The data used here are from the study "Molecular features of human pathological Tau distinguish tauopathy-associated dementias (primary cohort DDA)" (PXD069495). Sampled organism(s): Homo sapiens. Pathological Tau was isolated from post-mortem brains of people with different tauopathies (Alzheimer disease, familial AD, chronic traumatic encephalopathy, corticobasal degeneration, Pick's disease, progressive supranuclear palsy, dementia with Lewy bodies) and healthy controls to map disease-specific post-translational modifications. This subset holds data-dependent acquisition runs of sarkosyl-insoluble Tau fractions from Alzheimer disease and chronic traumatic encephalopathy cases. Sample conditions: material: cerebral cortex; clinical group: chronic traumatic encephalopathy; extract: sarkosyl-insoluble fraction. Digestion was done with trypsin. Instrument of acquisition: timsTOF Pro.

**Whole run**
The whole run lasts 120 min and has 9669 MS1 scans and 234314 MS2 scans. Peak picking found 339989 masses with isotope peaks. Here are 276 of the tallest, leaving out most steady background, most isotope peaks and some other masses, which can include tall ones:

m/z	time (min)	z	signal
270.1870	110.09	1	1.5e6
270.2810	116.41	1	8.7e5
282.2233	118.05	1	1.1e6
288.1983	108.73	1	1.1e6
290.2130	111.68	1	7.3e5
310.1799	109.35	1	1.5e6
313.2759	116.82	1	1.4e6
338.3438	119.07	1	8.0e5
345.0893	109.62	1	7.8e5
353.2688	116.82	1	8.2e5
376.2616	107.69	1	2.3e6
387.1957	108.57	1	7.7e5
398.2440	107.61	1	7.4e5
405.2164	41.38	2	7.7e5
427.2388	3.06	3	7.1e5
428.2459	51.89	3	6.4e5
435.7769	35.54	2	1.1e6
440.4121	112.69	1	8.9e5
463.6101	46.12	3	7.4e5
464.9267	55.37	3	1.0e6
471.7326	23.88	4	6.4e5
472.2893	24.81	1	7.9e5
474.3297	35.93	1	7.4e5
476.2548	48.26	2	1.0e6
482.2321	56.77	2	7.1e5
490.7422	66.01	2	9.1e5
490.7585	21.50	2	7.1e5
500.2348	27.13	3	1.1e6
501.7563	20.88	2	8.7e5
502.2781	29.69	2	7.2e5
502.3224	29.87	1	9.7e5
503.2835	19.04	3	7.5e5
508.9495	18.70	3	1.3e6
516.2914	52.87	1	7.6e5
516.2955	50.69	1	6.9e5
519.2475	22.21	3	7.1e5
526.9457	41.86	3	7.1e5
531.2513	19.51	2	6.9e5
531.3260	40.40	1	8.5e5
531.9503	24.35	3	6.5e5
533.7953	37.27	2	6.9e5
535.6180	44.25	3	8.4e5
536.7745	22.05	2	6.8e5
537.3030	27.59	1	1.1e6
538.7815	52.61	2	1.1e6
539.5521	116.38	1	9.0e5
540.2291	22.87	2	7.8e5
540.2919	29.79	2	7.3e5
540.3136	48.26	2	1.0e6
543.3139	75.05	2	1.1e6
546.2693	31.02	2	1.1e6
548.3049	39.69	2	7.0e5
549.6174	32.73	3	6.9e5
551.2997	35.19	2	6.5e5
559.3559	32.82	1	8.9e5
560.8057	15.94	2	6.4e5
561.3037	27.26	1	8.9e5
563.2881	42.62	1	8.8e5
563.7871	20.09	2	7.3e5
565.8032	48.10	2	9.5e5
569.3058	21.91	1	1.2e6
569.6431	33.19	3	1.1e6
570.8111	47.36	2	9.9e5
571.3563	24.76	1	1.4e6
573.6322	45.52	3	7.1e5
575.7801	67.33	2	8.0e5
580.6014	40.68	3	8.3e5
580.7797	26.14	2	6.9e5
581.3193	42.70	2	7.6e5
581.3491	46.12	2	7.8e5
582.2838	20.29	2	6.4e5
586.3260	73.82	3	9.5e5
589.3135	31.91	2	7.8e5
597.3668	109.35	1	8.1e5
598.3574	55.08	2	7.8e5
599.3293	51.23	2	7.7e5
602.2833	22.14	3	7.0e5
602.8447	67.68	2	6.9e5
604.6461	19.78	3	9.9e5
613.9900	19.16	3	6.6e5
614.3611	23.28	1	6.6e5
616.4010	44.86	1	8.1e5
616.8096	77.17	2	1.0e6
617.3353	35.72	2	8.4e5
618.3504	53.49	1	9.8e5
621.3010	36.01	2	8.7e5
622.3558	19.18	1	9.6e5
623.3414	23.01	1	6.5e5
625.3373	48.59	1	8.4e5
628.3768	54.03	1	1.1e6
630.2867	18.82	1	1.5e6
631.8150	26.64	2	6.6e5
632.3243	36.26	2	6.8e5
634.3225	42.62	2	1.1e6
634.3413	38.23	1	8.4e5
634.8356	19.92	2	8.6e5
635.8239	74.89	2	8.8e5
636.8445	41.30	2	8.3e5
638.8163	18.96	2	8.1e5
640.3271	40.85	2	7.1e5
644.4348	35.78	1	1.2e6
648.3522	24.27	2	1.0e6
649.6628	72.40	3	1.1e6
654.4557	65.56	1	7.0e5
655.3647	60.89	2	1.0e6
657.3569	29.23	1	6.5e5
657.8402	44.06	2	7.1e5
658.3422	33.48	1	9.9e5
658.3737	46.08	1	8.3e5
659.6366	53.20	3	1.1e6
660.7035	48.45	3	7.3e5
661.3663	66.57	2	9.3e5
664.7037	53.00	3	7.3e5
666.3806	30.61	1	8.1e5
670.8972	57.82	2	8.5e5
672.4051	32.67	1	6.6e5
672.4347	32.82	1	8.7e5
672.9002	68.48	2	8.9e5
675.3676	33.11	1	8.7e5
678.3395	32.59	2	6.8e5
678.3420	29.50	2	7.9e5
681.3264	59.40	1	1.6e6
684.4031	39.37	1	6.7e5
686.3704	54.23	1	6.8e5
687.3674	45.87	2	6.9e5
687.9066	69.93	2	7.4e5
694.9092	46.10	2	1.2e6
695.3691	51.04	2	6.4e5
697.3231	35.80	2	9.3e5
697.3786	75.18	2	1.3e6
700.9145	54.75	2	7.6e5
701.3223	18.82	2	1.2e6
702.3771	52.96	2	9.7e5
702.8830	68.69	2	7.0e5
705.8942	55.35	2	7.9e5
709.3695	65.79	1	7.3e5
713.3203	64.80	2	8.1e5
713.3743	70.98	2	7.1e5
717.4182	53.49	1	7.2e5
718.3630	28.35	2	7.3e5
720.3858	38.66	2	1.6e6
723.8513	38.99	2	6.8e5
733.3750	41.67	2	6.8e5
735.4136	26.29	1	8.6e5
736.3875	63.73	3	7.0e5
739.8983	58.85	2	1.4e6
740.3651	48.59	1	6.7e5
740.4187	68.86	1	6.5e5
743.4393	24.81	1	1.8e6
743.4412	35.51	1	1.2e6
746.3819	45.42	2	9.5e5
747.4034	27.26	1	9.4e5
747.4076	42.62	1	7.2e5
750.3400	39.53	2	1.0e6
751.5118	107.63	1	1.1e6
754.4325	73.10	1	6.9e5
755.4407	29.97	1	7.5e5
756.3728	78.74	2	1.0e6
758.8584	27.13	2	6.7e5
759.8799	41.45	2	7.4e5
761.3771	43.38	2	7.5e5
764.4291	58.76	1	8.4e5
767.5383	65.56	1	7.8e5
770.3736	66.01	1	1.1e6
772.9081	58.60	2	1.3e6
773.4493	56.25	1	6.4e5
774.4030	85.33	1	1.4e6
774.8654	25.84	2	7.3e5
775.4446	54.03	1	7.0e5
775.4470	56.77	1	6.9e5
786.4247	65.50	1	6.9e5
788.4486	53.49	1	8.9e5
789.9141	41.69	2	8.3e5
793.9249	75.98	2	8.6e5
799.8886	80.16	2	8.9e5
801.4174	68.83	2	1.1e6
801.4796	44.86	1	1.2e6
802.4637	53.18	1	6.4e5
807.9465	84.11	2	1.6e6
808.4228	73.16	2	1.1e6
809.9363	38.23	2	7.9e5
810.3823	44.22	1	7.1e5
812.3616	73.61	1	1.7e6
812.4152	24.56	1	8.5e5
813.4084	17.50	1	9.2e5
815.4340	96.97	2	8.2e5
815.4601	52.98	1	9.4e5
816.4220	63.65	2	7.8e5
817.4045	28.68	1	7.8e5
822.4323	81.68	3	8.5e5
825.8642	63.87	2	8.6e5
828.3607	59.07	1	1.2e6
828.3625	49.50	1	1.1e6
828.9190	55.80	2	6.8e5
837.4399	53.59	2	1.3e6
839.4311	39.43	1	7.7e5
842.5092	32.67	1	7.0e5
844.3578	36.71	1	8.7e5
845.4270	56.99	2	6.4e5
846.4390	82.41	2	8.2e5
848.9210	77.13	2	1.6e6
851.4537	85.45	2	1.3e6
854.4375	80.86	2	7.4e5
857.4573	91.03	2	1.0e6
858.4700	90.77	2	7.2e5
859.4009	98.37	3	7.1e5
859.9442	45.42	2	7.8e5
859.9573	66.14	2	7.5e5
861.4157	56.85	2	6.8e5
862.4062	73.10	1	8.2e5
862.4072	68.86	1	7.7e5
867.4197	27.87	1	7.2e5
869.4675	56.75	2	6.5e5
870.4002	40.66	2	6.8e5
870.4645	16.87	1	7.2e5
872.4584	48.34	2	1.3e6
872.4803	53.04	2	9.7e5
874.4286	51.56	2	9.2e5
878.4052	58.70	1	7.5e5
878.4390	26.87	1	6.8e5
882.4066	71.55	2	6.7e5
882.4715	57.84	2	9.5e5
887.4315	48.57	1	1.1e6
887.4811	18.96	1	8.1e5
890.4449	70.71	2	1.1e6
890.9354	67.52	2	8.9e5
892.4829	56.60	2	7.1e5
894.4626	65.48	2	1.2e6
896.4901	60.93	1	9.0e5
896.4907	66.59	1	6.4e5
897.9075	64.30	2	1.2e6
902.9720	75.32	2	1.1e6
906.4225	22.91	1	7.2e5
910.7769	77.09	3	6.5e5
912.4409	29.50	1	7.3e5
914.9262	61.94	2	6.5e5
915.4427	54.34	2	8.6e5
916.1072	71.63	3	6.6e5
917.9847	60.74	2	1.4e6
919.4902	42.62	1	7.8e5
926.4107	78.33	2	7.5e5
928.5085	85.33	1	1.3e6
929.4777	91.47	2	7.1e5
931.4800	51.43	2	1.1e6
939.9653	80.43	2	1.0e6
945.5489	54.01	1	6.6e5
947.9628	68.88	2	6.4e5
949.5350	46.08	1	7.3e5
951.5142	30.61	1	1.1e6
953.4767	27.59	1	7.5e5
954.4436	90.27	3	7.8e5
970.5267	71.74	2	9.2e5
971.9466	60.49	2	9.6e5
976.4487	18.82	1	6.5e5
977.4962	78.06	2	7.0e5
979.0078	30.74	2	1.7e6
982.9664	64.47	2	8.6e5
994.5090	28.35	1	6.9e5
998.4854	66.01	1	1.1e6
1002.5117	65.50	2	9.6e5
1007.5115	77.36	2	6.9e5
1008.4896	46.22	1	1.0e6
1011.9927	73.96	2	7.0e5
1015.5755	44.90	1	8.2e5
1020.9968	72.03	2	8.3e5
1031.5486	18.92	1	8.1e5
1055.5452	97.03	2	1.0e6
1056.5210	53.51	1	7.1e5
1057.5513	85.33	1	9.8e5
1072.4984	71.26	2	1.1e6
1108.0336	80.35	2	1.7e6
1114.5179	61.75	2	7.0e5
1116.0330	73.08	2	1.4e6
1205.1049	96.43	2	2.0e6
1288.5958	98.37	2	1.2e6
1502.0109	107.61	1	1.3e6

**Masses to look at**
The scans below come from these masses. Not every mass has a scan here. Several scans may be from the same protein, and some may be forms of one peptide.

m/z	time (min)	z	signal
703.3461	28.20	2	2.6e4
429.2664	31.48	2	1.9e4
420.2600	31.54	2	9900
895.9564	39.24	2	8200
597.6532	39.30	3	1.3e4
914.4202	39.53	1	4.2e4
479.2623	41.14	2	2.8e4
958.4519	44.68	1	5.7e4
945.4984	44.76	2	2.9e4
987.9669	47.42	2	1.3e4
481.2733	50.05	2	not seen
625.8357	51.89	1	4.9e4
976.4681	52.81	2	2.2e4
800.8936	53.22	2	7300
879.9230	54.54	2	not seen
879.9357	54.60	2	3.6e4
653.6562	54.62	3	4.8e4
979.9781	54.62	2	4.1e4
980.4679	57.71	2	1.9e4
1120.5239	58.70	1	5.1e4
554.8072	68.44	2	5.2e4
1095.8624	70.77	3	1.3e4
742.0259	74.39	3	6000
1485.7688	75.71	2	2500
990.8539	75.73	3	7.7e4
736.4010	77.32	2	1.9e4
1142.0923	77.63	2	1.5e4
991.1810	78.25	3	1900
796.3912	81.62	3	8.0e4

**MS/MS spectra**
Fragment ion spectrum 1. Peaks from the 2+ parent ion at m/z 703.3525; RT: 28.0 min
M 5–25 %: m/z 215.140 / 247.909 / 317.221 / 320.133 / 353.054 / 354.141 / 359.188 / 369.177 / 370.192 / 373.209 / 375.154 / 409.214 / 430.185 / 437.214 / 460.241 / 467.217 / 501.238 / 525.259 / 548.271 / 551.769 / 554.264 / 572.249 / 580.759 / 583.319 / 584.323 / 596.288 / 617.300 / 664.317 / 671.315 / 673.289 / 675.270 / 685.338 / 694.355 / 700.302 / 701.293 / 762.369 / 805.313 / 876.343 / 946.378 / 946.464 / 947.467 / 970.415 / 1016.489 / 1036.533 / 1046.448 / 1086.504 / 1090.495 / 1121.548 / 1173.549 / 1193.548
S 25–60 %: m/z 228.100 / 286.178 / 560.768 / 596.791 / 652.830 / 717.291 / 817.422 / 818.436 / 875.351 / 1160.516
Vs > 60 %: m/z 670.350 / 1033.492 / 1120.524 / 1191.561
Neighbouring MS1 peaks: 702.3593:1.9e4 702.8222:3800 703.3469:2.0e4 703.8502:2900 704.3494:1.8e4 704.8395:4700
Interpretation: TLASSEFSHEAVK [0.99]
Protein: AP-2 complex subunit alpha-1 (AP2A1, O95782) (or a close relative)
Assignments: y10 at 1120.524 | y11 at 1191.561 | y6 at 670.350 | y9 at 1033.492 | y10^2 at 560.768 | y12^2 at 652.830 | y7 at 817.422 | b11 at 1160.516 | b3 at 286.178 | y3 at 317.221 | y11^2 at 596.288 | y11-H2O at 1173.549 | b2 at 215.140 | b4 at 373.209 | y5 at 583.319 | int(ASSE) at 375.154 | b5 at 460.241 | y10-H2O^2 at 551.769 | y8 at 946.464 | y7^2 at 409.214 | int(SHE) at 354.141 | b11^2 at 580.759 | int(HEAV) at 437.214 | precursor-H2O^2 at 694.355

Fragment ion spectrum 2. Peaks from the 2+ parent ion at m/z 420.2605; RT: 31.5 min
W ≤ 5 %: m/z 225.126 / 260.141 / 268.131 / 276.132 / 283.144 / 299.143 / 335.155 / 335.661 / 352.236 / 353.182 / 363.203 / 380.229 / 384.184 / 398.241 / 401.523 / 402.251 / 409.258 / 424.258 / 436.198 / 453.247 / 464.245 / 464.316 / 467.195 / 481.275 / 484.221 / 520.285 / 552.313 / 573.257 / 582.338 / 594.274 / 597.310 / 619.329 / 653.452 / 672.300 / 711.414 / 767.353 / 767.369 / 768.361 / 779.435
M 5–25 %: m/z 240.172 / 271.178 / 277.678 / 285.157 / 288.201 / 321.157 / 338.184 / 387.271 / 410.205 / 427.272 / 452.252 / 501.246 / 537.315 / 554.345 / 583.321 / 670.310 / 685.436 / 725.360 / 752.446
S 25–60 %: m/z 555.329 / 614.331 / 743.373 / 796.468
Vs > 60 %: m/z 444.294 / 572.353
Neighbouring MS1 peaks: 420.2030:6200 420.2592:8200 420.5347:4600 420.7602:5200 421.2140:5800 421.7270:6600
Interpretation: AT(-18.01)IQGVLR [0.85]; alternatively another sequence or form [0.15]
Protein: AP-2 complex subunit alpha-1 (AP2A1, O95782)
Assignments: y5 at 572.353 | y4 at 444.294 | y5-NH3 at 555.329 | y6 at 685.436 | y2-NH3 at 271.178 | y2 at 288.201 | a3 at 240.172 | y4-NH3 at 427.272 | int(QGV) at 285.157 | y3 at 387.271 | b6 at 552.313 | b5 at 453.247 | int(IQGV) at 398.241

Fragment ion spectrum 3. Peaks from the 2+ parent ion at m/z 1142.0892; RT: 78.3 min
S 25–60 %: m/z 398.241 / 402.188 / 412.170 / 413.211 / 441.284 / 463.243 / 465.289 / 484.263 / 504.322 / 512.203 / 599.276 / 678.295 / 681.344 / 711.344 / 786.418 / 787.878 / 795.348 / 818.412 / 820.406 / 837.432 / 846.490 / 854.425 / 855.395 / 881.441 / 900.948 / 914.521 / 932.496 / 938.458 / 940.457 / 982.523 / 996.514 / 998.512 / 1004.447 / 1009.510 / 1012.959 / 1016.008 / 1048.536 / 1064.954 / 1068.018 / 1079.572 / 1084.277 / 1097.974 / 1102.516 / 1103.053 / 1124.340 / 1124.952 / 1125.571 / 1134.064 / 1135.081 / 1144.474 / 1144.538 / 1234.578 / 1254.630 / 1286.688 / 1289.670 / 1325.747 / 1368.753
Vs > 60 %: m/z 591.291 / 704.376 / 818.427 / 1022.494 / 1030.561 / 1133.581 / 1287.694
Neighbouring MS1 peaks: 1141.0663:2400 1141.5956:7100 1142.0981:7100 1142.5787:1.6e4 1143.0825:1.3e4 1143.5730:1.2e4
Interpretation: VAAQVDGGAQVQ(+0.98)QVLNIEC(+71.04)LR [0.20]; alternatively VAAQVDGGAQVQQVLNIEC(+71.04)LR at M+1 [0.20]; alternatively VAAQVDGGAQVQQ(+0.98)VLNIEC(+71.04)LR [0.05]; alternatively VAAQ(+0.98)VDGGAQVQQVLNIEC(+71.04)LR [0.05]; alternatively another sequence or form [0.50]
Protein: AP-2 complex subunit alpha-1 (AP2A1, O95782), if the peptide is right
Assignments (best match): precursor-NH3^2 at 1133.581 | y5 at 704.376 | y4 at 591.291 | y10 at 1287.694 | y8 at 1030.561 | b11 at 996.514 | y6 at 818.412 | y11-H2O at 1368.753 | b12 at 1125.571 | y19-NH3^2 at 1048.536

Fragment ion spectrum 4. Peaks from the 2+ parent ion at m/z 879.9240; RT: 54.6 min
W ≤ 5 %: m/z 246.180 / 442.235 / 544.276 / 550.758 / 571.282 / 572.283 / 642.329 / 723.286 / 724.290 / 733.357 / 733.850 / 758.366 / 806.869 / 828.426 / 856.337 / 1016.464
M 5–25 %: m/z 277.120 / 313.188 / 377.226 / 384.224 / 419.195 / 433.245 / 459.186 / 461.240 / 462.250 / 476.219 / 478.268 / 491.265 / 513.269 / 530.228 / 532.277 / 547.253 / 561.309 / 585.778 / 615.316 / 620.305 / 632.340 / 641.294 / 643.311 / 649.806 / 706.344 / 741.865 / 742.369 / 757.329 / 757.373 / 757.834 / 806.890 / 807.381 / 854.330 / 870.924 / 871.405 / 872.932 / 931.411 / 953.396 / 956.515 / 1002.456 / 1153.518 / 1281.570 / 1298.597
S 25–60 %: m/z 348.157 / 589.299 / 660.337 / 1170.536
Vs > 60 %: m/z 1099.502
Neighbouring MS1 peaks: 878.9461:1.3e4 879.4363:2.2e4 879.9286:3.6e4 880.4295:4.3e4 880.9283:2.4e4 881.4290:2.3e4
Interpretation: FEALQAPAC(+71.04)HENMVK [0.99]
Protein: AP-2 complex subunit alpha-1 (AP2A1, O95782)
Assignments: y9 at 1099.502 | b6 at 660.337 | b3 at 348.157 | y10 at 1170.536 | b5 at 589.299 | b2 at 277.120 | y11 at 1298.597 | y12^2 at 706.344 | b4 at 461.240 | b7 at 757.373 | y13^2 isotope at 742.369 | y11-NH3^2 at 641.294 | a6 at 632.340 | y11^2 at 649.806 | a4 at 433.245 | y13^2 at 741.865 | y4 at 491.265 | int(ALQ) at 313.188 | b9 at 1002.456 | int(ALQA) at 384.224 | y10^2 at 585.778 | precursor-NH3^2 at 871.405 | y11-NH3 at 1281.570 | y5 at 620.305 | b6-NH3 at 643.311 | b13^2 isotope at 757.834 | y7 at 931.411 | precursor-H2O^2 at 870.924 | y10-NH3 at 1153.518 | b13^2 at 757.329 | y3 at 377.226 | y2 at 246.180 | b14^2 at 806.869 | y13-NH3^2 at 733.357 | b8 at 828.426 | b6-H2O at 642.329 | b5-H2O at 571.282 | int(PAC(+71.04)HEN) at 723.286

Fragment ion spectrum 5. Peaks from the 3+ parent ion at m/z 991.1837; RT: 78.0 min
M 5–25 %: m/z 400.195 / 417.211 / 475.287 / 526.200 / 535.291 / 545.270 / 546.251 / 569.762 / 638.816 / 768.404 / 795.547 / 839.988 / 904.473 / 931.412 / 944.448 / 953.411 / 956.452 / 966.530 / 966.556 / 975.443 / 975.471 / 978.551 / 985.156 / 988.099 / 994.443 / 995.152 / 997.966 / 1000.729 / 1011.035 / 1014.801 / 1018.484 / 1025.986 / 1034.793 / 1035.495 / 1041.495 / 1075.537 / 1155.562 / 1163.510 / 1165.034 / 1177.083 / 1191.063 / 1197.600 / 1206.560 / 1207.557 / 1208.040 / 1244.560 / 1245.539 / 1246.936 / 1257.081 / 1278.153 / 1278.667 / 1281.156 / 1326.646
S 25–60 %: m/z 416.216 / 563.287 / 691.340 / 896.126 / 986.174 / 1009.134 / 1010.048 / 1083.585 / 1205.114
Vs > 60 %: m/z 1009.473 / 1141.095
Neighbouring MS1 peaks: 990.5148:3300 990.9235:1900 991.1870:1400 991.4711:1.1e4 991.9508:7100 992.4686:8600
Interpretation: TSVQFQN(+0.98)FSPTVVHPGDLQTQLAVQTK [0.90]
Protein: AP-2 complex subunit alpha-1 (AP2A1, O95782)
Assignments: y21^2 at 1141.095 | b5 at 563.287 | b6 at 691.340 | b4 at 416.216 | y22^2 at 1205.114 | y19^2 at 1010.048 | y20^2 at 1083.585 | y23^2 at 1278.667 | y18^2 at 966.530 | y4 at 475.287 | y14^2 at 768.404 | b5-H2O at 545.270 | b5-NH3 at 546.251 | precursor-H2O^3 at 985.156 | a5 at 535.291

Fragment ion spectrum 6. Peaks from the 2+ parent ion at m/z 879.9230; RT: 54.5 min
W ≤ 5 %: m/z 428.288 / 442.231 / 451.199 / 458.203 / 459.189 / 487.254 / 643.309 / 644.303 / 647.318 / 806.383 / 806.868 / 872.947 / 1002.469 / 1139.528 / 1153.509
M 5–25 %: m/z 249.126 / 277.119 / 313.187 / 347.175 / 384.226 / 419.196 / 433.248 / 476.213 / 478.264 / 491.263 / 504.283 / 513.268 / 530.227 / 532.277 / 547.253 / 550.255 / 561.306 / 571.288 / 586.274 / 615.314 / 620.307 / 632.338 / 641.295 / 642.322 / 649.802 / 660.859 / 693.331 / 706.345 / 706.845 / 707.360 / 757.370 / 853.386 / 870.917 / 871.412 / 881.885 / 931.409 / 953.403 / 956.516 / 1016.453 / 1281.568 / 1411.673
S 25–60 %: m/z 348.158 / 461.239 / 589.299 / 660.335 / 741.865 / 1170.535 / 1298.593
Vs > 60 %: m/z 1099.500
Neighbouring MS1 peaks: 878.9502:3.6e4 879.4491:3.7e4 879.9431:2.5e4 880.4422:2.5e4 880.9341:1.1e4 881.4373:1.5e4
The same precursor as scan 4 and at about the same time. The peaks in common include that scan's y5, y7, y9, y10, y11, y11^2, y12^2 and y13^2.
Interpretation: FEALQAPAC(+71.04)HENMVK [0.99]
Protein: AP-2 complex subunit alpha-1 (AP2A1, O95782)
Assignments: y9 at 1099.500 | b6 at 660.335 | b3 at 348.158 | y10 at 1170.535 | b5 at 589.299 | b4 at 461.239 | y13^2 at 741.865 | y11 at 1298.593 | y12^2 isotope at 706.845 | b2 at 277.119 | y6 at 757.370 | y11-NH3^2 at 641.295 | y12^2 at 706.345 | y11^2 at 649.802 | a6 at 632.338 | int(ALQ) at 313.187 | y9^2 at 550.255 | y11-NH3 at 1281.568 | y5 at 620.307 | y7 at 931.409 | int(ALQA) at 384.226 | b6-H2O at 642.322 | precursor-NH3^2 at 871.412 | a5 at 561.306 | y4 at 491.263 | y12 at 1411.673 | precursor-H2O^2 at 870.917 | a2 at 249.126 | b5-H2O at 571.288 | b14^2 at 806.868 | y14^2 at 806.383 | y10-NH3 at 1153.509 | b10 at 1139.528 | int(EALQ) at 442.231 | b6-NH3 at 643.309 | b9 at 1002.469

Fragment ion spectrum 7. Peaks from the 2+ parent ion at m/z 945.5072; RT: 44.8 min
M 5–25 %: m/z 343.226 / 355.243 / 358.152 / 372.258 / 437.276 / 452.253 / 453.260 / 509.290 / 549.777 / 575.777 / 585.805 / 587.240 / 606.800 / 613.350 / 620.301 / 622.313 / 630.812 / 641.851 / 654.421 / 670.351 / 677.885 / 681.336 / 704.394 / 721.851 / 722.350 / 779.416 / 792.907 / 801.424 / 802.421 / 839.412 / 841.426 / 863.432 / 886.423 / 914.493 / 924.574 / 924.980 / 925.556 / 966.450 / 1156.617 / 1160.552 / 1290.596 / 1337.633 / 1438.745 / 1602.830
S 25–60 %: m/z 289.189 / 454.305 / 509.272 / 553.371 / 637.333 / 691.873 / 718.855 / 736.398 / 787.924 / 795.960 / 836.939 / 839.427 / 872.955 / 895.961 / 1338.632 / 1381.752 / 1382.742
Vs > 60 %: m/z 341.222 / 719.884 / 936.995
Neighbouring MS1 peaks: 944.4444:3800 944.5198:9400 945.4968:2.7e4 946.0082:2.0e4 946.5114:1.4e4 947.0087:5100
Interpretation: VLQIVTNRDDVQGYAAK [0.99]
Protein: AP-2 complex subunit alpha-1 (AP2A1, O95782)
Assignments: precursor-NH3^2 at 936.995 | b3 at 341.222 | b13^2 at 719.884 | y5 at 509.272 | y6 at 637.333 | b4 at 454.305 | y3 at 289.189 | b5 at 553.371 | b12 at 1381.752 | y7 at 736.398 | y16^2 at 895.961 | y15^2 at 839.427 | y13^2 at 718.855 | b15^2 at 836.939 | b14-NH3^2 at 792.907 | b6 at 654.421 | y12 at 1337.633 | b4-NH3 at 437.276 | y9 at 966.450 | y6-NH3 at 620.301 | b14^2 at 801.424 | b8 at 924.574 | y4 at 452.253 | b13 at 1438.745

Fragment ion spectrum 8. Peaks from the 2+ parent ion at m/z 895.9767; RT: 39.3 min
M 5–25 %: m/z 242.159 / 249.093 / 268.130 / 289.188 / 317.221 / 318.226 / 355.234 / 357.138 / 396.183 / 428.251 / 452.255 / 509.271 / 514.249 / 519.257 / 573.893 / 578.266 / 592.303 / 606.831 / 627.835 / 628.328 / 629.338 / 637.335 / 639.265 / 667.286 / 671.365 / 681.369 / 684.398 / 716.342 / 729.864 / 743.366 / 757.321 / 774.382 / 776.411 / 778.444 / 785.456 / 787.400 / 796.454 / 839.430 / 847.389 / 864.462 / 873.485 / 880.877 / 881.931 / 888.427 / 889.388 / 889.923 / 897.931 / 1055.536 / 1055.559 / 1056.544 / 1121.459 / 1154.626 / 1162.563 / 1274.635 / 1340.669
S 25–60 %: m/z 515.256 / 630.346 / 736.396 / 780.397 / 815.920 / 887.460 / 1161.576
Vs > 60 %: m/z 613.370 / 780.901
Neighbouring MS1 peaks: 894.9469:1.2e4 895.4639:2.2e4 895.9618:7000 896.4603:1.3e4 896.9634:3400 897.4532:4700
Compared with scan 7, the neutral mass is about 99.06 Da lighter. Shared peaks include scan 7's y3, y4, y5, y6, y7 and y15^2. Shifted by that mass, divided by the ion's charge: that scan's b15^2 to 787.400 (b14^2 here).
Interpretation: LQIVTNRDDVQGYAAK [0.99]
Protein: AP-2 complex subunit alpha-1 (AP2A1, O95782)
Assignments: y7 at 736.396 | precursor-NH3^2 at 887.460 | y5 at 509.271 | y4 at 452.255 | b10 at 1154.626 | b3 at 355.234 | y6 at 637.335 | y15^2 at 839.430 | y3 at 289.188 | b14^2 at 787.400 | b9 at 1055.559 | b13-NH3^2 at 743.366

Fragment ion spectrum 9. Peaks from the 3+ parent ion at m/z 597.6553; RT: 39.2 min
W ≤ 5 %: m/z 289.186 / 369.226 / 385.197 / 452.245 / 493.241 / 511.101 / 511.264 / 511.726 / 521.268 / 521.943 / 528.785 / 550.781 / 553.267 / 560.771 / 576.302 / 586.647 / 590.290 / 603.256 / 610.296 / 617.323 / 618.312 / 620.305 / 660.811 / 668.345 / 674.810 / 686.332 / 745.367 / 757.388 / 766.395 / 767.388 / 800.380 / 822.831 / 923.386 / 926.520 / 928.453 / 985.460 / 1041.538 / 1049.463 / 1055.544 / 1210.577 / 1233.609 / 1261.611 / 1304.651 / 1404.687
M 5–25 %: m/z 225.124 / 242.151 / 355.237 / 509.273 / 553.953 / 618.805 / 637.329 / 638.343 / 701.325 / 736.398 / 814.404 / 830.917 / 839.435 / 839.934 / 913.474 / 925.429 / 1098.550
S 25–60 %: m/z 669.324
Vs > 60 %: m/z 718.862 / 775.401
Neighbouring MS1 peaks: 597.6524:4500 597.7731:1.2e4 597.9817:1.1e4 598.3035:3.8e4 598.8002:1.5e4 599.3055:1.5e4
The same neutral mass as scan 8, in a different charge state and at about the same time. Recurring here: that scan's b3, b9, y3, y4, y5, y6, y7 and y15^2.
Interpretation: LQIVTNRDDVQGYAAK [0.99]
Protein: AP-2 complex subunit alpha-1 (AP2A1, O95782)
Assignments: y14^2 at 775.401 | y13^2 at 718.862 | y12^2 at 669.324 | y15-NH3^2 at 830.917 | y15^2 isotope at 839.934 | b2 at 242.151 | y15^2 at 839.435 | y6 at 637.329 | b3 at 355.237 | y5 at 509.273 | b15-NH3^2 at 814.404 | y11^2 at 618.805 | y7 at 736.398 | b2-NH3 at 225.124 | y6-NH3 at 620.305 | y4 at 452.245 | y12-NH3^2 at 660.811 | y14-H2O^2 at 766.395 | y3 at 289.186 | b9 at 1055.544 | y11-NH3^2 at 610.296 | y10-NH3^2 at 553.267

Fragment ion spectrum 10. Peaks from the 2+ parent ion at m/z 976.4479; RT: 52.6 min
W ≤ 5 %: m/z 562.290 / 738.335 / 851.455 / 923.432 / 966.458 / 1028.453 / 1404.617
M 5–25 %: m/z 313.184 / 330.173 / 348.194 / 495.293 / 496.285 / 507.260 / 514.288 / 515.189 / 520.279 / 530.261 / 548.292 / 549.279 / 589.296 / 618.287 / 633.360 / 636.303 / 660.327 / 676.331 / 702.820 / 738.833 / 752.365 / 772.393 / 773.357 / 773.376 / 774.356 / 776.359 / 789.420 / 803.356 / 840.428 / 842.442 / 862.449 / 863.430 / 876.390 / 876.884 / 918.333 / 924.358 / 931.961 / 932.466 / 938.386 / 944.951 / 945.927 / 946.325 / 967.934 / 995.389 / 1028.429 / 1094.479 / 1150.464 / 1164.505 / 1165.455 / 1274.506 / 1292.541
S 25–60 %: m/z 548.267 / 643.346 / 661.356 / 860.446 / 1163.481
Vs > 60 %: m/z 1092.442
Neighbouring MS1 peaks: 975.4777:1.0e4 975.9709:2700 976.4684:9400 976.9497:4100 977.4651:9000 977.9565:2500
Interpretation: TVFEALQAPAC(+47.98)HENM(+15.99)VK [0.90]
Protein: AP-2 complex subunit alpha-1 (AP2A1, O95782)
Assignments: y9 at 1092.442 | b8 at 860.446 | b5 at 548.267 | y10 at 1163.481 | b6 at 661.356 | b6-H2O at 643.346 | b8-H2O at 842.442 | b5-H2O at 530.261 | b7 at 789.420 | y15^2 isotope at 876.884 | y5 at 636.303 | a6 at 633.360 | y4 at 507.260 | y11-NH3 at 1274.506 | b3 at 348.194 | a5 at 520.279 | y15^2 at 876.390 | y5-H2O at 618.287 | precursor-NH3^2 at 967.934 | y7 at 924.358 | int(ALQ) at 313.184 | y6 at 773.357 | y12^2 at 702.820 | b7-NH3 at 772.393 | y8 at 995.389 | y9-CH4SO at 1028.453 | y12 at 1404.617 | y13^2 at 738.335

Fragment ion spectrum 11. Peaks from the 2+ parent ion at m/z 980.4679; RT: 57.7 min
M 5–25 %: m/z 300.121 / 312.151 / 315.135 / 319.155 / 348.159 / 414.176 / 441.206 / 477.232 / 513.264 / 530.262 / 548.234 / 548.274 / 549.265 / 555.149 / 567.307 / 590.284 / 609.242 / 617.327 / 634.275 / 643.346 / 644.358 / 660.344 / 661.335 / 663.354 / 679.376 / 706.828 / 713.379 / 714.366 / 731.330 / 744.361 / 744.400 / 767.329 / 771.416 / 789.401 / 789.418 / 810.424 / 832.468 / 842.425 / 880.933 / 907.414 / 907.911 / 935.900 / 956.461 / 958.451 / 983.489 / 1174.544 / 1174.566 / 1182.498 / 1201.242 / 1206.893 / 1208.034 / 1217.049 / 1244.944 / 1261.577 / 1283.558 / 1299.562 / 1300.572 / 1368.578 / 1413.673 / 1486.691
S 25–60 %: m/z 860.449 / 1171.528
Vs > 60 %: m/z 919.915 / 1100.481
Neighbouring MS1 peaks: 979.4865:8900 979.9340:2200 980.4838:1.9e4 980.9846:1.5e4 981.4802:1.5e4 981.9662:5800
Compared with scan 10, the neutral mass is about 8.04 Da heavier. The peaks in common include scan 10's b5, b7 and b8. Shifted by that mass, divided by the ion's charge: scan 10's y9 to 1100.481, y10 to 1171.528, y12^2 to 706.828.
Interpretation: TVFEALQAPAC(+71.04)HEN(+0.98)MVK [0.75]; alternatively another sequence or form [0.25]
Protein: AP-2 complex subunit alpha-1 (AP2A1, O95782), if the peptide is right
Assignments: y9 at 1100.481 | b8 at 860.449 | y10 at 1171.528 | b5-H2O at 530.262 | b6-H2O at 643.346 | b16^2 isotope at 907.911 | b7-H2O at 771.416 | b7 at 789.418 | int(APAC(+71.04)) at 414.176 | b4 at 477.232 | b5 at 548.274 | b16^2 at 907.414 | y11 at 1299.562 | b8-H2O at 842.425 | y12^2 at 706.828 | int(PAC(+71.04)HE) at 609.242

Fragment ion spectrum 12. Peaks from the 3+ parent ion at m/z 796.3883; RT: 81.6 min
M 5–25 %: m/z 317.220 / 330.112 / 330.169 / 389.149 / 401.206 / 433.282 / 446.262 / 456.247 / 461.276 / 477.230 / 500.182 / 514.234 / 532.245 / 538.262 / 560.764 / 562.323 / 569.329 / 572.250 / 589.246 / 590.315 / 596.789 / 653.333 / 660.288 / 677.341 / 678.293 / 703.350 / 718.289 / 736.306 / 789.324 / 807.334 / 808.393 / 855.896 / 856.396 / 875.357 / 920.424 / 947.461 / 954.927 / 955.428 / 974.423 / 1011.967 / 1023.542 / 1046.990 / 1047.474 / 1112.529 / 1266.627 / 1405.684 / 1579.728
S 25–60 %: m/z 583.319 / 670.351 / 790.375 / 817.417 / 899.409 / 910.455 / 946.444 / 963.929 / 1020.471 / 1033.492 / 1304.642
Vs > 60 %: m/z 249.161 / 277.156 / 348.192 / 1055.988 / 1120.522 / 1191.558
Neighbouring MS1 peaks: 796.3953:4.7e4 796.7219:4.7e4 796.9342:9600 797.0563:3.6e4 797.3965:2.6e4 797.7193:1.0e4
Relative to scan 1, this peptide measures about 981.45 Da heavier. The peaks in common include scan 1's y3, y5, y6, y7, y9, y10, y10^2 and y11.
Interpretation: YLALESMC(+71.04)TLASSEFSHEAVK [0.99]
Protein: AP-2 complex subunit alpha-1 (AP2A1, O95782) (or a close relative)
Assignments: b3 at 348.192 | a2 at 249.161 | y10 at 1120.522 | y19^2 at 1055.988 | y11 at 1191.558 | b2 at 277.156 | y9 at 1033.492 | y17^2 at 963.929 | y18^2 at 1020.471 | y16^2 at 899.409 | y14^2 at 790.375 | y6 at 670.351 | y7 at 817.417 | y5 at 583.319 | y12 at 1304.642 | y13 at 1405.684 | y4 at 446.262 | y15^2 isotope at 856.396 | b5 at 590.315 | b4 at 461.276 | y15^2 at 855.896 | y17-NH3^2 at 955.428 | y19-NH3^2 at 1047.474 | b6 at 677.341 | y10^2 at 560.764 | y13^2 at 703.350 | a4 at 433.282 | y18-NH3^2 at 1011.967 | y17-H2O^2 at 954.927 | y14 at 1579.728 | y3 at 317.220 | y20^2 at 1112.529 | a5 at 562.323 | y19-H2O^2 at 1046.990 | y6-NH3 at 653.333 | b7 at 808.393
Probably mixed in: VLLDQLGTTISFER [z=2] - y4 at 538.262 | b5 at 569.329 | y8 at 910.455 | y9 at 1023.542 | y11 at 1266.627

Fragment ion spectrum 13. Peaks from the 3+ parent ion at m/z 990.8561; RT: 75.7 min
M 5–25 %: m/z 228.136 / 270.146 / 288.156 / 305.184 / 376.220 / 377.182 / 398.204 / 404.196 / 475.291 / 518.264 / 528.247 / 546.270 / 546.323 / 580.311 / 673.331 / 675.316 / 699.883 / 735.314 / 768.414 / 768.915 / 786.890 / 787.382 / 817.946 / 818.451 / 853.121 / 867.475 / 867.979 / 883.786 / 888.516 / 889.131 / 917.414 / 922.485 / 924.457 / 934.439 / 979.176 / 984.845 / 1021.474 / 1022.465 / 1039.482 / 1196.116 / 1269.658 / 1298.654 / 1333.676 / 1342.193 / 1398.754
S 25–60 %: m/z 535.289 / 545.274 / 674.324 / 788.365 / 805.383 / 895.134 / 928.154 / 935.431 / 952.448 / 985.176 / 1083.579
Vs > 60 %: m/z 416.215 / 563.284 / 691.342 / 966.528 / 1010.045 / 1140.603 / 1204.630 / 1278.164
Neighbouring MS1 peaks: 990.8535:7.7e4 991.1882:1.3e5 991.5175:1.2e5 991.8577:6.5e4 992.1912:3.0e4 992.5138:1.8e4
Against scan 5, this peptide measures about 0.98 Da lighter. The peaks in common include scan 5's b4, b5, b6, y4, y14^2, y18^2, y19^2 and y20^2. Shifted by that mass, divided by the ion's charge: scan 5's y21^2 to 1140.603, y22^2 to 1204.630, y23^2 to 1278.164.
Interpretation: TSVQFQNFSPTVVHPGDLQTQLAVQTK [0.99]
Protein: AP-2 complex subunit alpha-1 (AP2A1, O95782)
Assignments: y23^2 at 1278.164 | b4 at 416.215 | y21^2 at 1140.603 | y19^2 at 1010.045 | b5 at 563.284 | y22^2 at 1204.630 | y18^2 at 966.528 | b6 at 691.342 | y20^2 at 1083.579 | precursor-NH3^3 at 985.176 | b8 at 952.448 | b7 at 805.383 | b5-H2O at 545.274 | y25^3 at 928.154 | y24^3 at 895.134 | b8-NH3 at 935.431 | b7-NH3 at 788.365 | a5 at 535.289 | b6-H2O at 673.331 | b3-H2O at 270.146 | y13^2 at 699.883 | y24^2 at 1342.193 | b7-H2O at 787.382 | b9 at 1039.482 | y22-NH3^2 at 1196.116 | y14^2 isotope at 768.915 | b8-H2O at 934.439 | precursor-H2O^3 at 984.845 | y14^2 at 768.414 | b9-NH3 at 1022.465 | y3 at 376.220 | y13 at 1398.754 | b14^2 at 786.890 | y4 at 475.291 | y16^2 isotope at 867.979 | y8 at 888.516 | y5 at 546.323 | b9-H2O at 1021.474 | y24-NH3^2 at 1333.676 | b4-H2O at 398.204 | b3 at 288.156 | y15^2 at 817.946 | a8 at 924.457 | int(QFQ) at 404.196 | y23-NH3^2 at 1269.658 | int(VQ) at 228.136 | y16^2 at 867.475

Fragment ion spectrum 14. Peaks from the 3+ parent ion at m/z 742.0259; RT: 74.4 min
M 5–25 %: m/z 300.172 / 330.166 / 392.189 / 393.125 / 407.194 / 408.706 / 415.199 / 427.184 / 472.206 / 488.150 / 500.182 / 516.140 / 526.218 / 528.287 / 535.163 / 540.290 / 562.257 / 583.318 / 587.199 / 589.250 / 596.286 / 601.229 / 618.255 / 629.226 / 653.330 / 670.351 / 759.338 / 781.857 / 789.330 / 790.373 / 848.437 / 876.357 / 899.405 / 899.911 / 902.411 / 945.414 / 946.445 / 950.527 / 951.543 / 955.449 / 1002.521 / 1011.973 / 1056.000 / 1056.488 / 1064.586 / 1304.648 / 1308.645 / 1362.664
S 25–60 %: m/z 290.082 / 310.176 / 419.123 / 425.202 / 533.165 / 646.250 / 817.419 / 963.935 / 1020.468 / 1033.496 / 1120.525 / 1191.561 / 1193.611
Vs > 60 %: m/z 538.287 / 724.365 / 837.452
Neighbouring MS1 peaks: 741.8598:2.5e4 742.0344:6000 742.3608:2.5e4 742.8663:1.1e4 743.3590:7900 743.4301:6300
Compared with scan 12, the neutral mass is about 163.09 Da lighter. The peaks in common include scan 12's y7, y10, y12, y14^2, y16^2, y17^2, y18^2 and y19^2.
Interpretation: LALESMC(+71.04)TLASSEFSHEAVK [0.99]
Protein: AP-2 complex subunit alpha-1 (AP2A1, O95782) (or a close relative)
Assignments: b11 at 1191.561 | y10 at 1120.525 | y17^2 at 963.935 | y18^2 at 1020.468 | b9 at 1033.496 | y7 at 817.419 | y14^2 at 790.373 | y16^2 isotope at 899.911 | b17-H2O^2 at 945.414 | y11^2 at 596.286 | y12 at 1304.648 | y5 at 583.318 | y8 at 946.445 | y6 at 670.351 | y18-NH3^2 at 1011.973 | y16^2 at 899.405 | int(LES) at 330.166 | b8-H2O at 902.411 | int(SMC(+71.04)) at 393.125 | y19^2 at 1056.000 | y14-NH3^2 at 781.857 | y6-NH3 at 653.330

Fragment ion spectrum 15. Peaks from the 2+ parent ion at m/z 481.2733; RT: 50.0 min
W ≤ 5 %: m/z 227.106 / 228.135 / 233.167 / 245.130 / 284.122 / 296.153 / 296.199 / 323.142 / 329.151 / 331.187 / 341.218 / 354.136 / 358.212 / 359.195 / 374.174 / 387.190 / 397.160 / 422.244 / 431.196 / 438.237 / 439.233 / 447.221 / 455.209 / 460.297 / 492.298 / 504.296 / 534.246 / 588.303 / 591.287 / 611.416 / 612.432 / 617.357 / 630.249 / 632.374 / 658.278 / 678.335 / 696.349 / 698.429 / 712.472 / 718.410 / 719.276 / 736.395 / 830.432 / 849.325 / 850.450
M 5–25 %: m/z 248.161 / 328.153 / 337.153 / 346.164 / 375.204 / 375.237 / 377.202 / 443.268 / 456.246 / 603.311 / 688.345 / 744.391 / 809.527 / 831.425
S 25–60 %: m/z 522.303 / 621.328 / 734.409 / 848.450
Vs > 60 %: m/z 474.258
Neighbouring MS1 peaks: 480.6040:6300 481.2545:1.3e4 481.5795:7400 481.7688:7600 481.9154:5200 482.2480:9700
Interpretation: INLFPETK [0.99]
Protein: AP-2 complex subunit alpha-1 (AP2A1, O95782)
Assignments: y4 at 474.258 | y5 at 621.328 | y7 at 848.450 | y6 at 734.409 | y7-NH3 at 831.425 | y2 at 248.161 | y5-H2O at 603.311 | int(PET) at 328.153 | y4-H2O at 456.246 | int(NLF) at 375.204 | y3 at 377.202 | b2 at 228.135 | int(FPE) at 374.174 | y3-H2O at 359.195 | b3 at 341.218 | int(LFP) at 358.212 | int(FP) at 245.130 | y7-H2O at 830.432

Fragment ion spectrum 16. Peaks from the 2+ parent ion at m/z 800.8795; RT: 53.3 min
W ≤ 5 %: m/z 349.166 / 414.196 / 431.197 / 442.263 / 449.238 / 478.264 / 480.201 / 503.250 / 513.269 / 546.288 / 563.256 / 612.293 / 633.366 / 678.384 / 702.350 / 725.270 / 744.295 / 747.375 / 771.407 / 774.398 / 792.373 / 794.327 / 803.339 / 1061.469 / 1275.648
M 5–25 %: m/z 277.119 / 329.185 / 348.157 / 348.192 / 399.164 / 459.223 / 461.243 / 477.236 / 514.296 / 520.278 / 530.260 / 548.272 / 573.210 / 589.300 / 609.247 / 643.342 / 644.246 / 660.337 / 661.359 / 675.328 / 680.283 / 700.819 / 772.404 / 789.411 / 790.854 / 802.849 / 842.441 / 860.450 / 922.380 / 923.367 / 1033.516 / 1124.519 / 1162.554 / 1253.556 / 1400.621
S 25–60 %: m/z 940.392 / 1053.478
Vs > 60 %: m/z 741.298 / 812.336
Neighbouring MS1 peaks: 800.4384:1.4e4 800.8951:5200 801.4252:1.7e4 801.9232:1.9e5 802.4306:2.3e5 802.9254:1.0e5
Against scan 10, the neutral mass is about 351.14 Da lighter. The peaks in common include that scan's b3, b5, b6, b7 and b8. Shifted by that mass: that scan's y7 to 573.210 (y4 here), y8 to 644.246 (y5 here), y9 to 741.298 (y6 here), y10 to 812.336 (y7 here), y12 to 1053.478 (y9 here).
Interpretation: TVFEALQAPAC(+71.04)HEN [0.99]
Protein: AP-2 complex subunit alpha-1 (AP2A1, O95782) (or a close relative)
Assignments: y6 at 741.298 | y7 at 812.336 | y9 at 1053.478 | y8 at 940.392 | b5 at 548.272 | y8-NH3 at 923.367 | b6 at 661.359 | b4 at 477.236 | b5-H2O at 530.260 | y10 at 1124.519 | b8 at 860.450 | int(FEA) at 348.157 | y11 at 1253.556 | b6-H2O at 643.342 | int(PAC(+71.04)HE) at 609.247 | y3 at 399.164 | y12^2 at 700.819 | b7 at 789.411 | a5 at 520.278 | y5 at 644.246 | y12 at 1400.621 | int(FE) at 277.119 | b4-H2O at 459.223 | int(FEAL) at 461.243 | b8-H2O at 842.441 | y4 at 573.210 | y8-H2O at 922.380 | b3 at 348.192 | a4 at 449.238 | precursor-NH3^2 at 792.373 | b7-H2O at 771.407 | y7-H2O at 794.327 | int(PAC(+71.04)H) at 480.201

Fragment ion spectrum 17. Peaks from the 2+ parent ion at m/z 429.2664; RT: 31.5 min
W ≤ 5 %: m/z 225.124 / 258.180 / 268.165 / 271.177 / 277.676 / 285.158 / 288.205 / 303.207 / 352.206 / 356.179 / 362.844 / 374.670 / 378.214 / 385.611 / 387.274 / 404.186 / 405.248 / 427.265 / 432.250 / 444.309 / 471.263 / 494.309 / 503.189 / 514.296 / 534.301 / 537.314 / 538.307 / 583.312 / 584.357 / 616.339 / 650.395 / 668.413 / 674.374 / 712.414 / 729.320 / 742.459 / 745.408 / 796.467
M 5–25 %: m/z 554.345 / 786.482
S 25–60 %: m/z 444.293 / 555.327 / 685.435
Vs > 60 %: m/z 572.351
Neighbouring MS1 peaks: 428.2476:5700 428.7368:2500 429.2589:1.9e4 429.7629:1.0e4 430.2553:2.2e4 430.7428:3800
Relative to scan 2, the neutral mass is about 18.01 Da heavier. Shared peaks include that scan's y2, y3, y4, y5 and y6.
Interpretation: ATIQGVLR [0.99]
Protein: AP-2 complex subunit alpha-1 (AP2A1, O95782)
Assignments: y5 at 572.351 | y4 at 444.293 | y6 at 685.435 | y5-NH3 at 555.327 | y7 at 786.482 | y2 at 288.205 | y4-NH3 at 427.265 | b3-H2O at 268.165 | y3 at 387.274 | y6-NH3 at 668.413 | int(QGV) at 285.158 | y2-NH3 at 271.177 | a3 at 258.180

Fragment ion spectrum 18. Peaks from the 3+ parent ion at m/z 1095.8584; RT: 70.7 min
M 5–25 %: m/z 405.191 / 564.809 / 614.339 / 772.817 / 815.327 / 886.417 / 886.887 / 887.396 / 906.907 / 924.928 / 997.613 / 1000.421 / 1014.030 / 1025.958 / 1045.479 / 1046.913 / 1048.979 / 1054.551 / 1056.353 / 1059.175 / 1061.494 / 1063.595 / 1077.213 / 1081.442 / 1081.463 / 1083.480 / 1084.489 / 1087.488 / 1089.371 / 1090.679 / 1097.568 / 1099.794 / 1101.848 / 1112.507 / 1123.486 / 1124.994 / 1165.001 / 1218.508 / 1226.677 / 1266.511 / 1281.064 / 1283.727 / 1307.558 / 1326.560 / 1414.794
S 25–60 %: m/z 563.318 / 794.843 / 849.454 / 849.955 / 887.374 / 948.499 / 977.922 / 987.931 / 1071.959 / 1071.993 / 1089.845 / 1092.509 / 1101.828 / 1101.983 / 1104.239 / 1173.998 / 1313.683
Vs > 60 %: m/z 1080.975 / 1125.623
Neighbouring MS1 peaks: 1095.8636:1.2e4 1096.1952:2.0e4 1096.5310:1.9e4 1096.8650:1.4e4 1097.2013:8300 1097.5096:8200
Interpretation: RDPSSNDIN(+0.98)GGM(+15.99)EPTPSTVSTPSPSADLLGLR [0.45]; alternatively RDPSSN(+0.98)DINGGM(+15.99)EPTPSTVSTPSPSADLLGLR [0.05]; alternatively another sequence or form [0.50]
The site of the modification is ambiguous.
Protein: AP-2 complex subunit alpha-1 (AP2A1, O95782), if the peptide is right
Assignments (best match): y11 at 1125.623 | b21^2 at 1080.975 | b21-H2O^2 at 1071.959 | y11^2 at 563.318 | y17^2 isotope at 849.955 | y17^2 at 849.454 | precursor-H2O^3 at 1089.845 | b15^2 at 794.843 | y19^2 at 948.499 | y13 at 1313.683 | b19-H2O^2 at 977.922 | y12 at 1226.677 | b17^2 isotope at 887.396 | b9 at 1000.421 | b13-CH4SO at 1326.560 | b17^2 at 886.887

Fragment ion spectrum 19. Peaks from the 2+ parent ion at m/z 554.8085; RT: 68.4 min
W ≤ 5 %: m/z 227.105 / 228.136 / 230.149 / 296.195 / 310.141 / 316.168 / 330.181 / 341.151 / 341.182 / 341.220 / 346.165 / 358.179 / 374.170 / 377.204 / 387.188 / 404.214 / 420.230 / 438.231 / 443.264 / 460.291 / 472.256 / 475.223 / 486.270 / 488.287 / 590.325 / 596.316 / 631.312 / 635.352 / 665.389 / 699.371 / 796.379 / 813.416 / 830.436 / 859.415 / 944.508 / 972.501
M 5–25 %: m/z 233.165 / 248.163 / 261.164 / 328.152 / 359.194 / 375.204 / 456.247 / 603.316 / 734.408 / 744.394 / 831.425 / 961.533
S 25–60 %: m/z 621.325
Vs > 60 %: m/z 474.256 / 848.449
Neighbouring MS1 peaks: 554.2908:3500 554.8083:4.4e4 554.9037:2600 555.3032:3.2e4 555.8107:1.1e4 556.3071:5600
Compared with scan 15, this peptide measures about 147.07 Da heavier. Shared peaks include scan 15's y2, y3, y4, y5, y6 and y7. Moved by the same mass: scan 15's b2 to 375.204 (b3 here), b3 to 488.287 (b4 here).
Interpretation: FINLFPETK [0.99]
Protein: AP-2 complex subunit alpha-1 (AP2A1, O95782)
Assignments: y4 at 474.256 | y7 at 848.449 | y5 at 621.325 | b3 at 375.204 | y6 at 734.408 | a2 at 233.165 | y4-H2O at 456.247 | y7-NH3 at 831.425 | int(PET) at 328.152 | y8 at 961.533 | y2 at 248.163 | y5-H2O at 603.316 | y3-H2O at 359.194 | b2 at 261.164 | int(IN) at 228.136 | y3 at 377.204 | b4 at 488.287 | a4 at 460.291 | int(FPET) at 475.223 | y8-NH3 at 944.508 | int(PE) at 227.105 | int(NLFP) at 472.256 | int(PET-H2O) at 310.141 | int(FPE) at 374.170 | y7-H2O at 830.436 | y2-H2O at 230.149 | b3-NH3 at 358.179 | b5 at 635.352 | int(INL) at 341.220

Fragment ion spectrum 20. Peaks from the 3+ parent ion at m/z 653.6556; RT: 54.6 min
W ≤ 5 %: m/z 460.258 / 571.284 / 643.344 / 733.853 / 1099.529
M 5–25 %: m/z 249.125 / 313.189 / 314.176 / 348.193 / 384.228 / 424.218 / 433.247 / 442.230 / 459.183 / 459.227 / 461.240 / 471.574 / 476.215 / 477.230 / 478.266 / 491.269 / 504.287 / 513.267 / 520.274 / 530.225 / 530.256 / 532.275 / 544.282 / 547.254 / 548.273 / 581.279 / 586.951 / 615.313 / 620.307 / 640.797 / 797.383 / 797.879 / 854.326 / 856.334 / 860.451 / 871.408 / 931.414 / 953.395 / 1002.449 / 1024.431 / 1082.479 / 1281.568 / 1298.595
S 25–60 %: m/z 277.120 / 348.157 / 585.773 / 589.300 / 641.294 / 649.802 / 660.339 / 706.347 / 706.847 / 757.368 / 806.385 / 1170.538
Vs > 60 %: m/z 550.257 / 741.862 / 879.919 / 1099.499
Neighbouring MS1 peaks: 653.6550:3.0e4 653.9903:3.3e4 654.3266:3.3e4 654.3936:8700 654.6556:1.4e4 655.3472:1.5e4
Against scan 4, this peptide measures about 200.11 Da heavier. The two peak together, so the shorter may have broken off the longer in the ion source. Shared peaks include that scan's y7, y9, y10, y10^2, y11, y11^2, y12^2 and y13^2. Shifted by that mass: that scan's b2 to 477.230 (b4 here), b3 to 548.273 (b5 here), b6 to 860.451 (b8 here).
Interpretation: TVFEALQAPAC(+71.04)HENMVK [0.99]
Protein: AP-2 complex subunit alpha-1 (AP2A1, O95782)
Assignments: y9 at 1099.499 | y15^2 at 879.919 | y13^2 at 741.862 | y9^2 at 550.257 | int(FEA) at 348.157 | y10^2 at 585.773 | y10 at 1170.538 | y12^2 isotope at 706.847 | y11-NH3^2 at 641.294 | y12^2 at 706.347 | y14^2 at 806.385 | int(FE) at 277.120 | y11^2 at 649.802 | y6 at 757.368 | int(ALQ) at 313.189 | b4 at 477.230 | b5 at 548.273 | int(FE-CO) at 249.125 | int(FEAL) at 461.240 | y5 at 620.307 | y11-H2O^2 at 640.797 | y7 at 931.414 | y11 at 1298.595 | y15^3 at 586.951 | y14-NH3^2 at 797.879 | int(EALQ) at 442.230 | y4 at 491.269 | y11-NH3 at 1281.568 | b3 at 348.193 | y14-H2O^2 at 797.383 | y8 at 1002.449 | a5 at 520.274 | b5-H2O at 530.256 | y15-NH3^2 at 871.408 | b4-H2O at 459.227 | b8 at 860.451 | y9-NH3 at 1082.479 | b6-H2O at 643.344

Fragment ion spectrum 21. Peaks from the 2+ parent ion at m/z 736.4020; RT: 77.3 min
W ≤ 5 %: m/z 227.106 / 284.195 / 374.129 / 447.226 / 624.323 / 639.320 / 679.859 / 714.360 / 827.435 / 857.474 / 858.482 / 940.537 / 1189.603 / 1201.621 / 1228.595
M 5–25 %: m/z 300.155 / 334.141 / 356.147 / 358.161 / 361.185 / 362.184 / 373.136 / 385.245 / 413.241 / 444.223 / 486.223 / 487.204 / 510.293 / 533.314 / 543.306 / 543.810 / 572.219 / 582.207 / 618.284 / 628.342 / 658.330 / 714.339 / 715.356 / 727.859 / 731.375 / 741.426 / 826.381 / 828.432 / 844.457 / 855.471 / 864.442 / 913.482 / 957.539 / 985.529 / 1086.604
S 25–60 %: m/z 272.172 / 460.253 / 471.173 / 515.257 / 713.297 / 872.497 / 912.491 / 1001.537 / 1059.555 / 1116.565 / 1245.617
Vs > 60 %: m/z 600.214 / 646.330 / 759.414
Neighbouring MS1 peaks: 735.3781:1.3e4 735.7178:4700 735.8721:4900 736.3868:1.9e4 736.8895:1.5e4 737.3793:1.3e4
Interpretation: ILGEFGNLIAGDPR [0.99]
Protein: AP-2 complex subunit alpha-1 (AP2A1, O95782) (or a close relative)
Assignments: y12 at 1245.617 | y2 at 272.172 | y9 at 912.491 | y5 at 515.257 | y10 at 1059.555 | y6 at 628.342 | y7 at 741.426 | y8 at 855.471 | y4 at 444.223 | a4 at 385.245 | b7-NH3 at 714.339 | b4 at 413.241 | b8 at 844.457 | int(LGE) at 300.155 | b7 at 731.375 | int(GEF) at 334.141 | b9 at 957.539 | b8-NH3 at 827.435 | int(LGEF) at 447.226 | y13^2 at 679.859 | y12-NH3 at 1228.595 | b3 at 284.195

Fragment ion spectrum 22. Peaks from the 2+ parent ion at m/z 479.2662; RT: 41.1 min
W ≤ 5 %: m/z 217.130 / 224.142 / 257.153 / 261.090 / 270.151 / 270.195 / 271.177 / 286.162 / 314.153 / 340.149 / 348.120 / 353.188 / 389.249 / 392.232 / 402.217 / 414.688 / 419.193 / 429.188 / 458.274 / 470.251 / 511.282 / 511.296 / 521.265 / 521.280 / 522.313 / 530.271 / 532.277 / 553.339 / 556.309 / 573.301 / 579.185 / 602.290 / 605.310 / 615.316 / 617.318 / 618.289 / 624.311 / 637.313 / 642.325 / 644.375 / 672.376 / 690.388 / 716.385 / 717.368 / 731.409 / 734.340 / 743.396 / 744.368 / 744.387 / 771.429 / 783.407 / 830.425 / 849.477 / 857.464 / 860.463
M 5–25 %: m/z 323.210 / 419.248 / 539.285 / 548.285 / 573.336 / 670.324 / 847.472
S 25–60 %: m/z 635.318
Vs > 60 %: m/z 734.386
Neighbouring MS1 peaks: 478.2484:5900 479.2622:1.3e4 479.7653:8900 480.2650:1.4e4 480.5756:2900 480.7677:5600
Interpretation: unknown

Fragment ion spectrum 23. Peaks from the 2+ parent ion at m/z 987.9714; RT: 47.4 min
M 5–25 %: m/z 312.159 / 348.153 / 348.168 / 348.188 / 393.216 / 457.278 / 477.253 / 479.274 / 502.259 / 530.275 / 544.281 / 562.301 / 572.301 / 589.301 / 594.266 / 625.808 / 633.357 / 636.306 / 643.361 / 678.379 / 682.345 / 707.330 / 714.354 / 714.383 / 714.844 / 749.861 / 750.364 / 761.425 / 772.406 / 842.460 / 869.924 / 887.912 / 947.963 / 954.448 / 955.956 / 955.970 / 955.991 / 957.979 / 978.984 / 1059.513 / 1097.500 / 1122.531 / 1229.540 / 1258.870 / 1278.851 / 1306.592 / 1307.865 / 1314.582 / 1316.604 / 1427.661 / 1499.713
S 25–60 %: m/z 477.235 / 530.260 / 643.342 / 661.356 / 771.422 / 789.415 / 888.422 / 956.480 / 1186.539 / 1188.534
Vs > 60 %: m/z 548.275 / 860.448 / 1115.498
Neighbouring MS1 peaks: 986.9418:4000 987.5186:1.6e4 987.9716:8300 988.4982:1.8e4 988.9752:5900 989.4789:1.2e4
Compared with scan 20, this peptide measures about 15.98 Da heavier. The peaks in common include that scan's b3, b4, b5 and b8. Shifted by that mass, divided by the ion's charge: that scan's y5 to 636.306, y9 to 1115.498, y10 to 1186.539, y11 to 1314.582, y12^2 to 714.354.
Interpretation: TVFEALQAPAC(+71.04)HENM(+15.99)VK [0.99]
Protein: AP-2 complex subunit alpha-1 (AP2A1, O95782)
Assignments: y9 at 1115.498 | b8 at 860.448 | b5 at 548.275 | b6 at 661.356 | b7 at 789.415 | b6-H2O at 643.342 | b5-H2O at 530.260 | precursor-CH4SO^2 isotope at 956.480 | b4 at 477.235 | y10 at 1186.539 | precursor-CH4SO^2 at 955.970 | int(FEA) at 348.153 | y13^2 isotope at 750.364 | a7 at 761.425 | y13^2 at 749.861 | y3 at 393.216 | y12-CH4SO^2 at 682.345 | y9-H2O at 1097.500 | y11 at 1314.582 | precursor-H2O^2 at 978.984 | y10-CH4SO at 1122.531 | y12 at 1427.661 | y15^2 at 887.912 | y5 at 636.306 | y12^2 at 714.354 | y5-CH4SO at 572.301 | a6 at 633.357 | y8-CH4SO at 954.448 | b3 at 348.188

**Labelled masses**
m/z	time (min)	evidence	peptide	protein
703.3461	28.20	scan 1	TLASSEFSHEAVK	AP2A1 (or a close relative)
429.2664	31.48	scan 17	ATIQGVLR	AP2A1
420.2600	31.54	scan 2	AT(-18.01)IQGVLR	AP2A1
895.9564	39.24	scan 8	LQIVTNRDDVQGYAAK	AP2A1
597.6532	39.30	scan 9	LQIVTNRDDVQGYAAK	AP2A1
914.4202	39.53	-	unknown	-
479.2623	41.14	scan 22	unknown	-
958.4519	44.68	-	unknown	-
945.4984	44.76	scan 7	VLQIVTNRDDVQGYAAK	AP2A1
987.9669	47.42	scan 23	TVFEALQAPAC(+71.04)HENM(+15.99)VK	AP2A1
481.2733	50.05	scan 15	INLFPETK	AP2A1
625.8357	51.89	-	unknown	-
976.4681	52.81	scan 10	TVFEALQAPAC(+47.98)HENM(+15.99)VK	AP2A1
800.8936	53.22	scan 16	TVFEALQAPAC(+71.04)HEN	AP2A1 (or a close relative)
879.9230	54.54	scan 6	FEALQAPAC(+71.04)HENMVK	AP2A1
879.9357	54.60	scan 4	FEALQAPAC(+71.04)HENMVK	AP2A1
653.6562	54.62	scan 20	TVFEALQAPAC(+71.04)HENMVK	AP2A1
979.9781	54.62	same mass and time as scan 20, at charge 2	TVFEALQAPAC(+71.04)HENMVK	AP2A1
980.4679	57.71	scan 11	TVFEALQAPAC(+71.04)HEN(+0.98)MVK (uncertain)	AP2A1, if the peptide is right
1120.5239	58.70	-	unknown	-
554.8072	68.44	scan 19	FINLFPETK	AP2A1
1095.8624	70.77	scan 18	RDPSSNDIN(+0.98)GGM(+15.99)EPTPSTVSTPSPSADLLGLR (only a guess)	AP2A1, if the peptide is right
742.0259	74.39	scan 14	LALESMC(+71.04)TLASSEFSHEAVK	AP2A1 (or a close relative)
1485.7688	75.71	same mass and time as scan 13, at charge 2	TSVQFQNFSPTVVHPGDLQTQLAVQTK	AP2A1
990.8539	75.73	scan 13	TSVQFQNFSPTVVHPGDLQTQLAVQTK	AP2A1
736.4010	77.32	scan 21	ILGEFGNLIAGDPR	AP2A1 (or a close relative)
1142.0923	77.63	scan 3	VAAQVDGGAQVQ(+0.98)QVLNIEC(+71.04)LR (only a guess)	AP2A1, if the peptide is right
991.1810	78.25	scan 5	TSVQFQN(+0.98)FSPTVVHPGDLQTQLAVQTK	AP2A1
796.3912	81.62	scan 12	YLALESMC(+71.04)TLASSEFSHEAVK	AP2A1 (or a close relative)

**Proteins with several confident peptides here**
- Scans 1, 2, 4, 5, 6, 7, 8, 9, 10, 12, 13, 14, 15, 16, 17, 19, 20, 21 and 23: 13 peptides of AP-2 complex subunit alpha-1 (AP2A1, O95782). These scans cover residues 347-367, 465-498, 503-516, 548-564 and 784-810 of its 977 residues. 5 of the peptides could also come from a close relative. Scans 3, 11 and 18 may belong here too.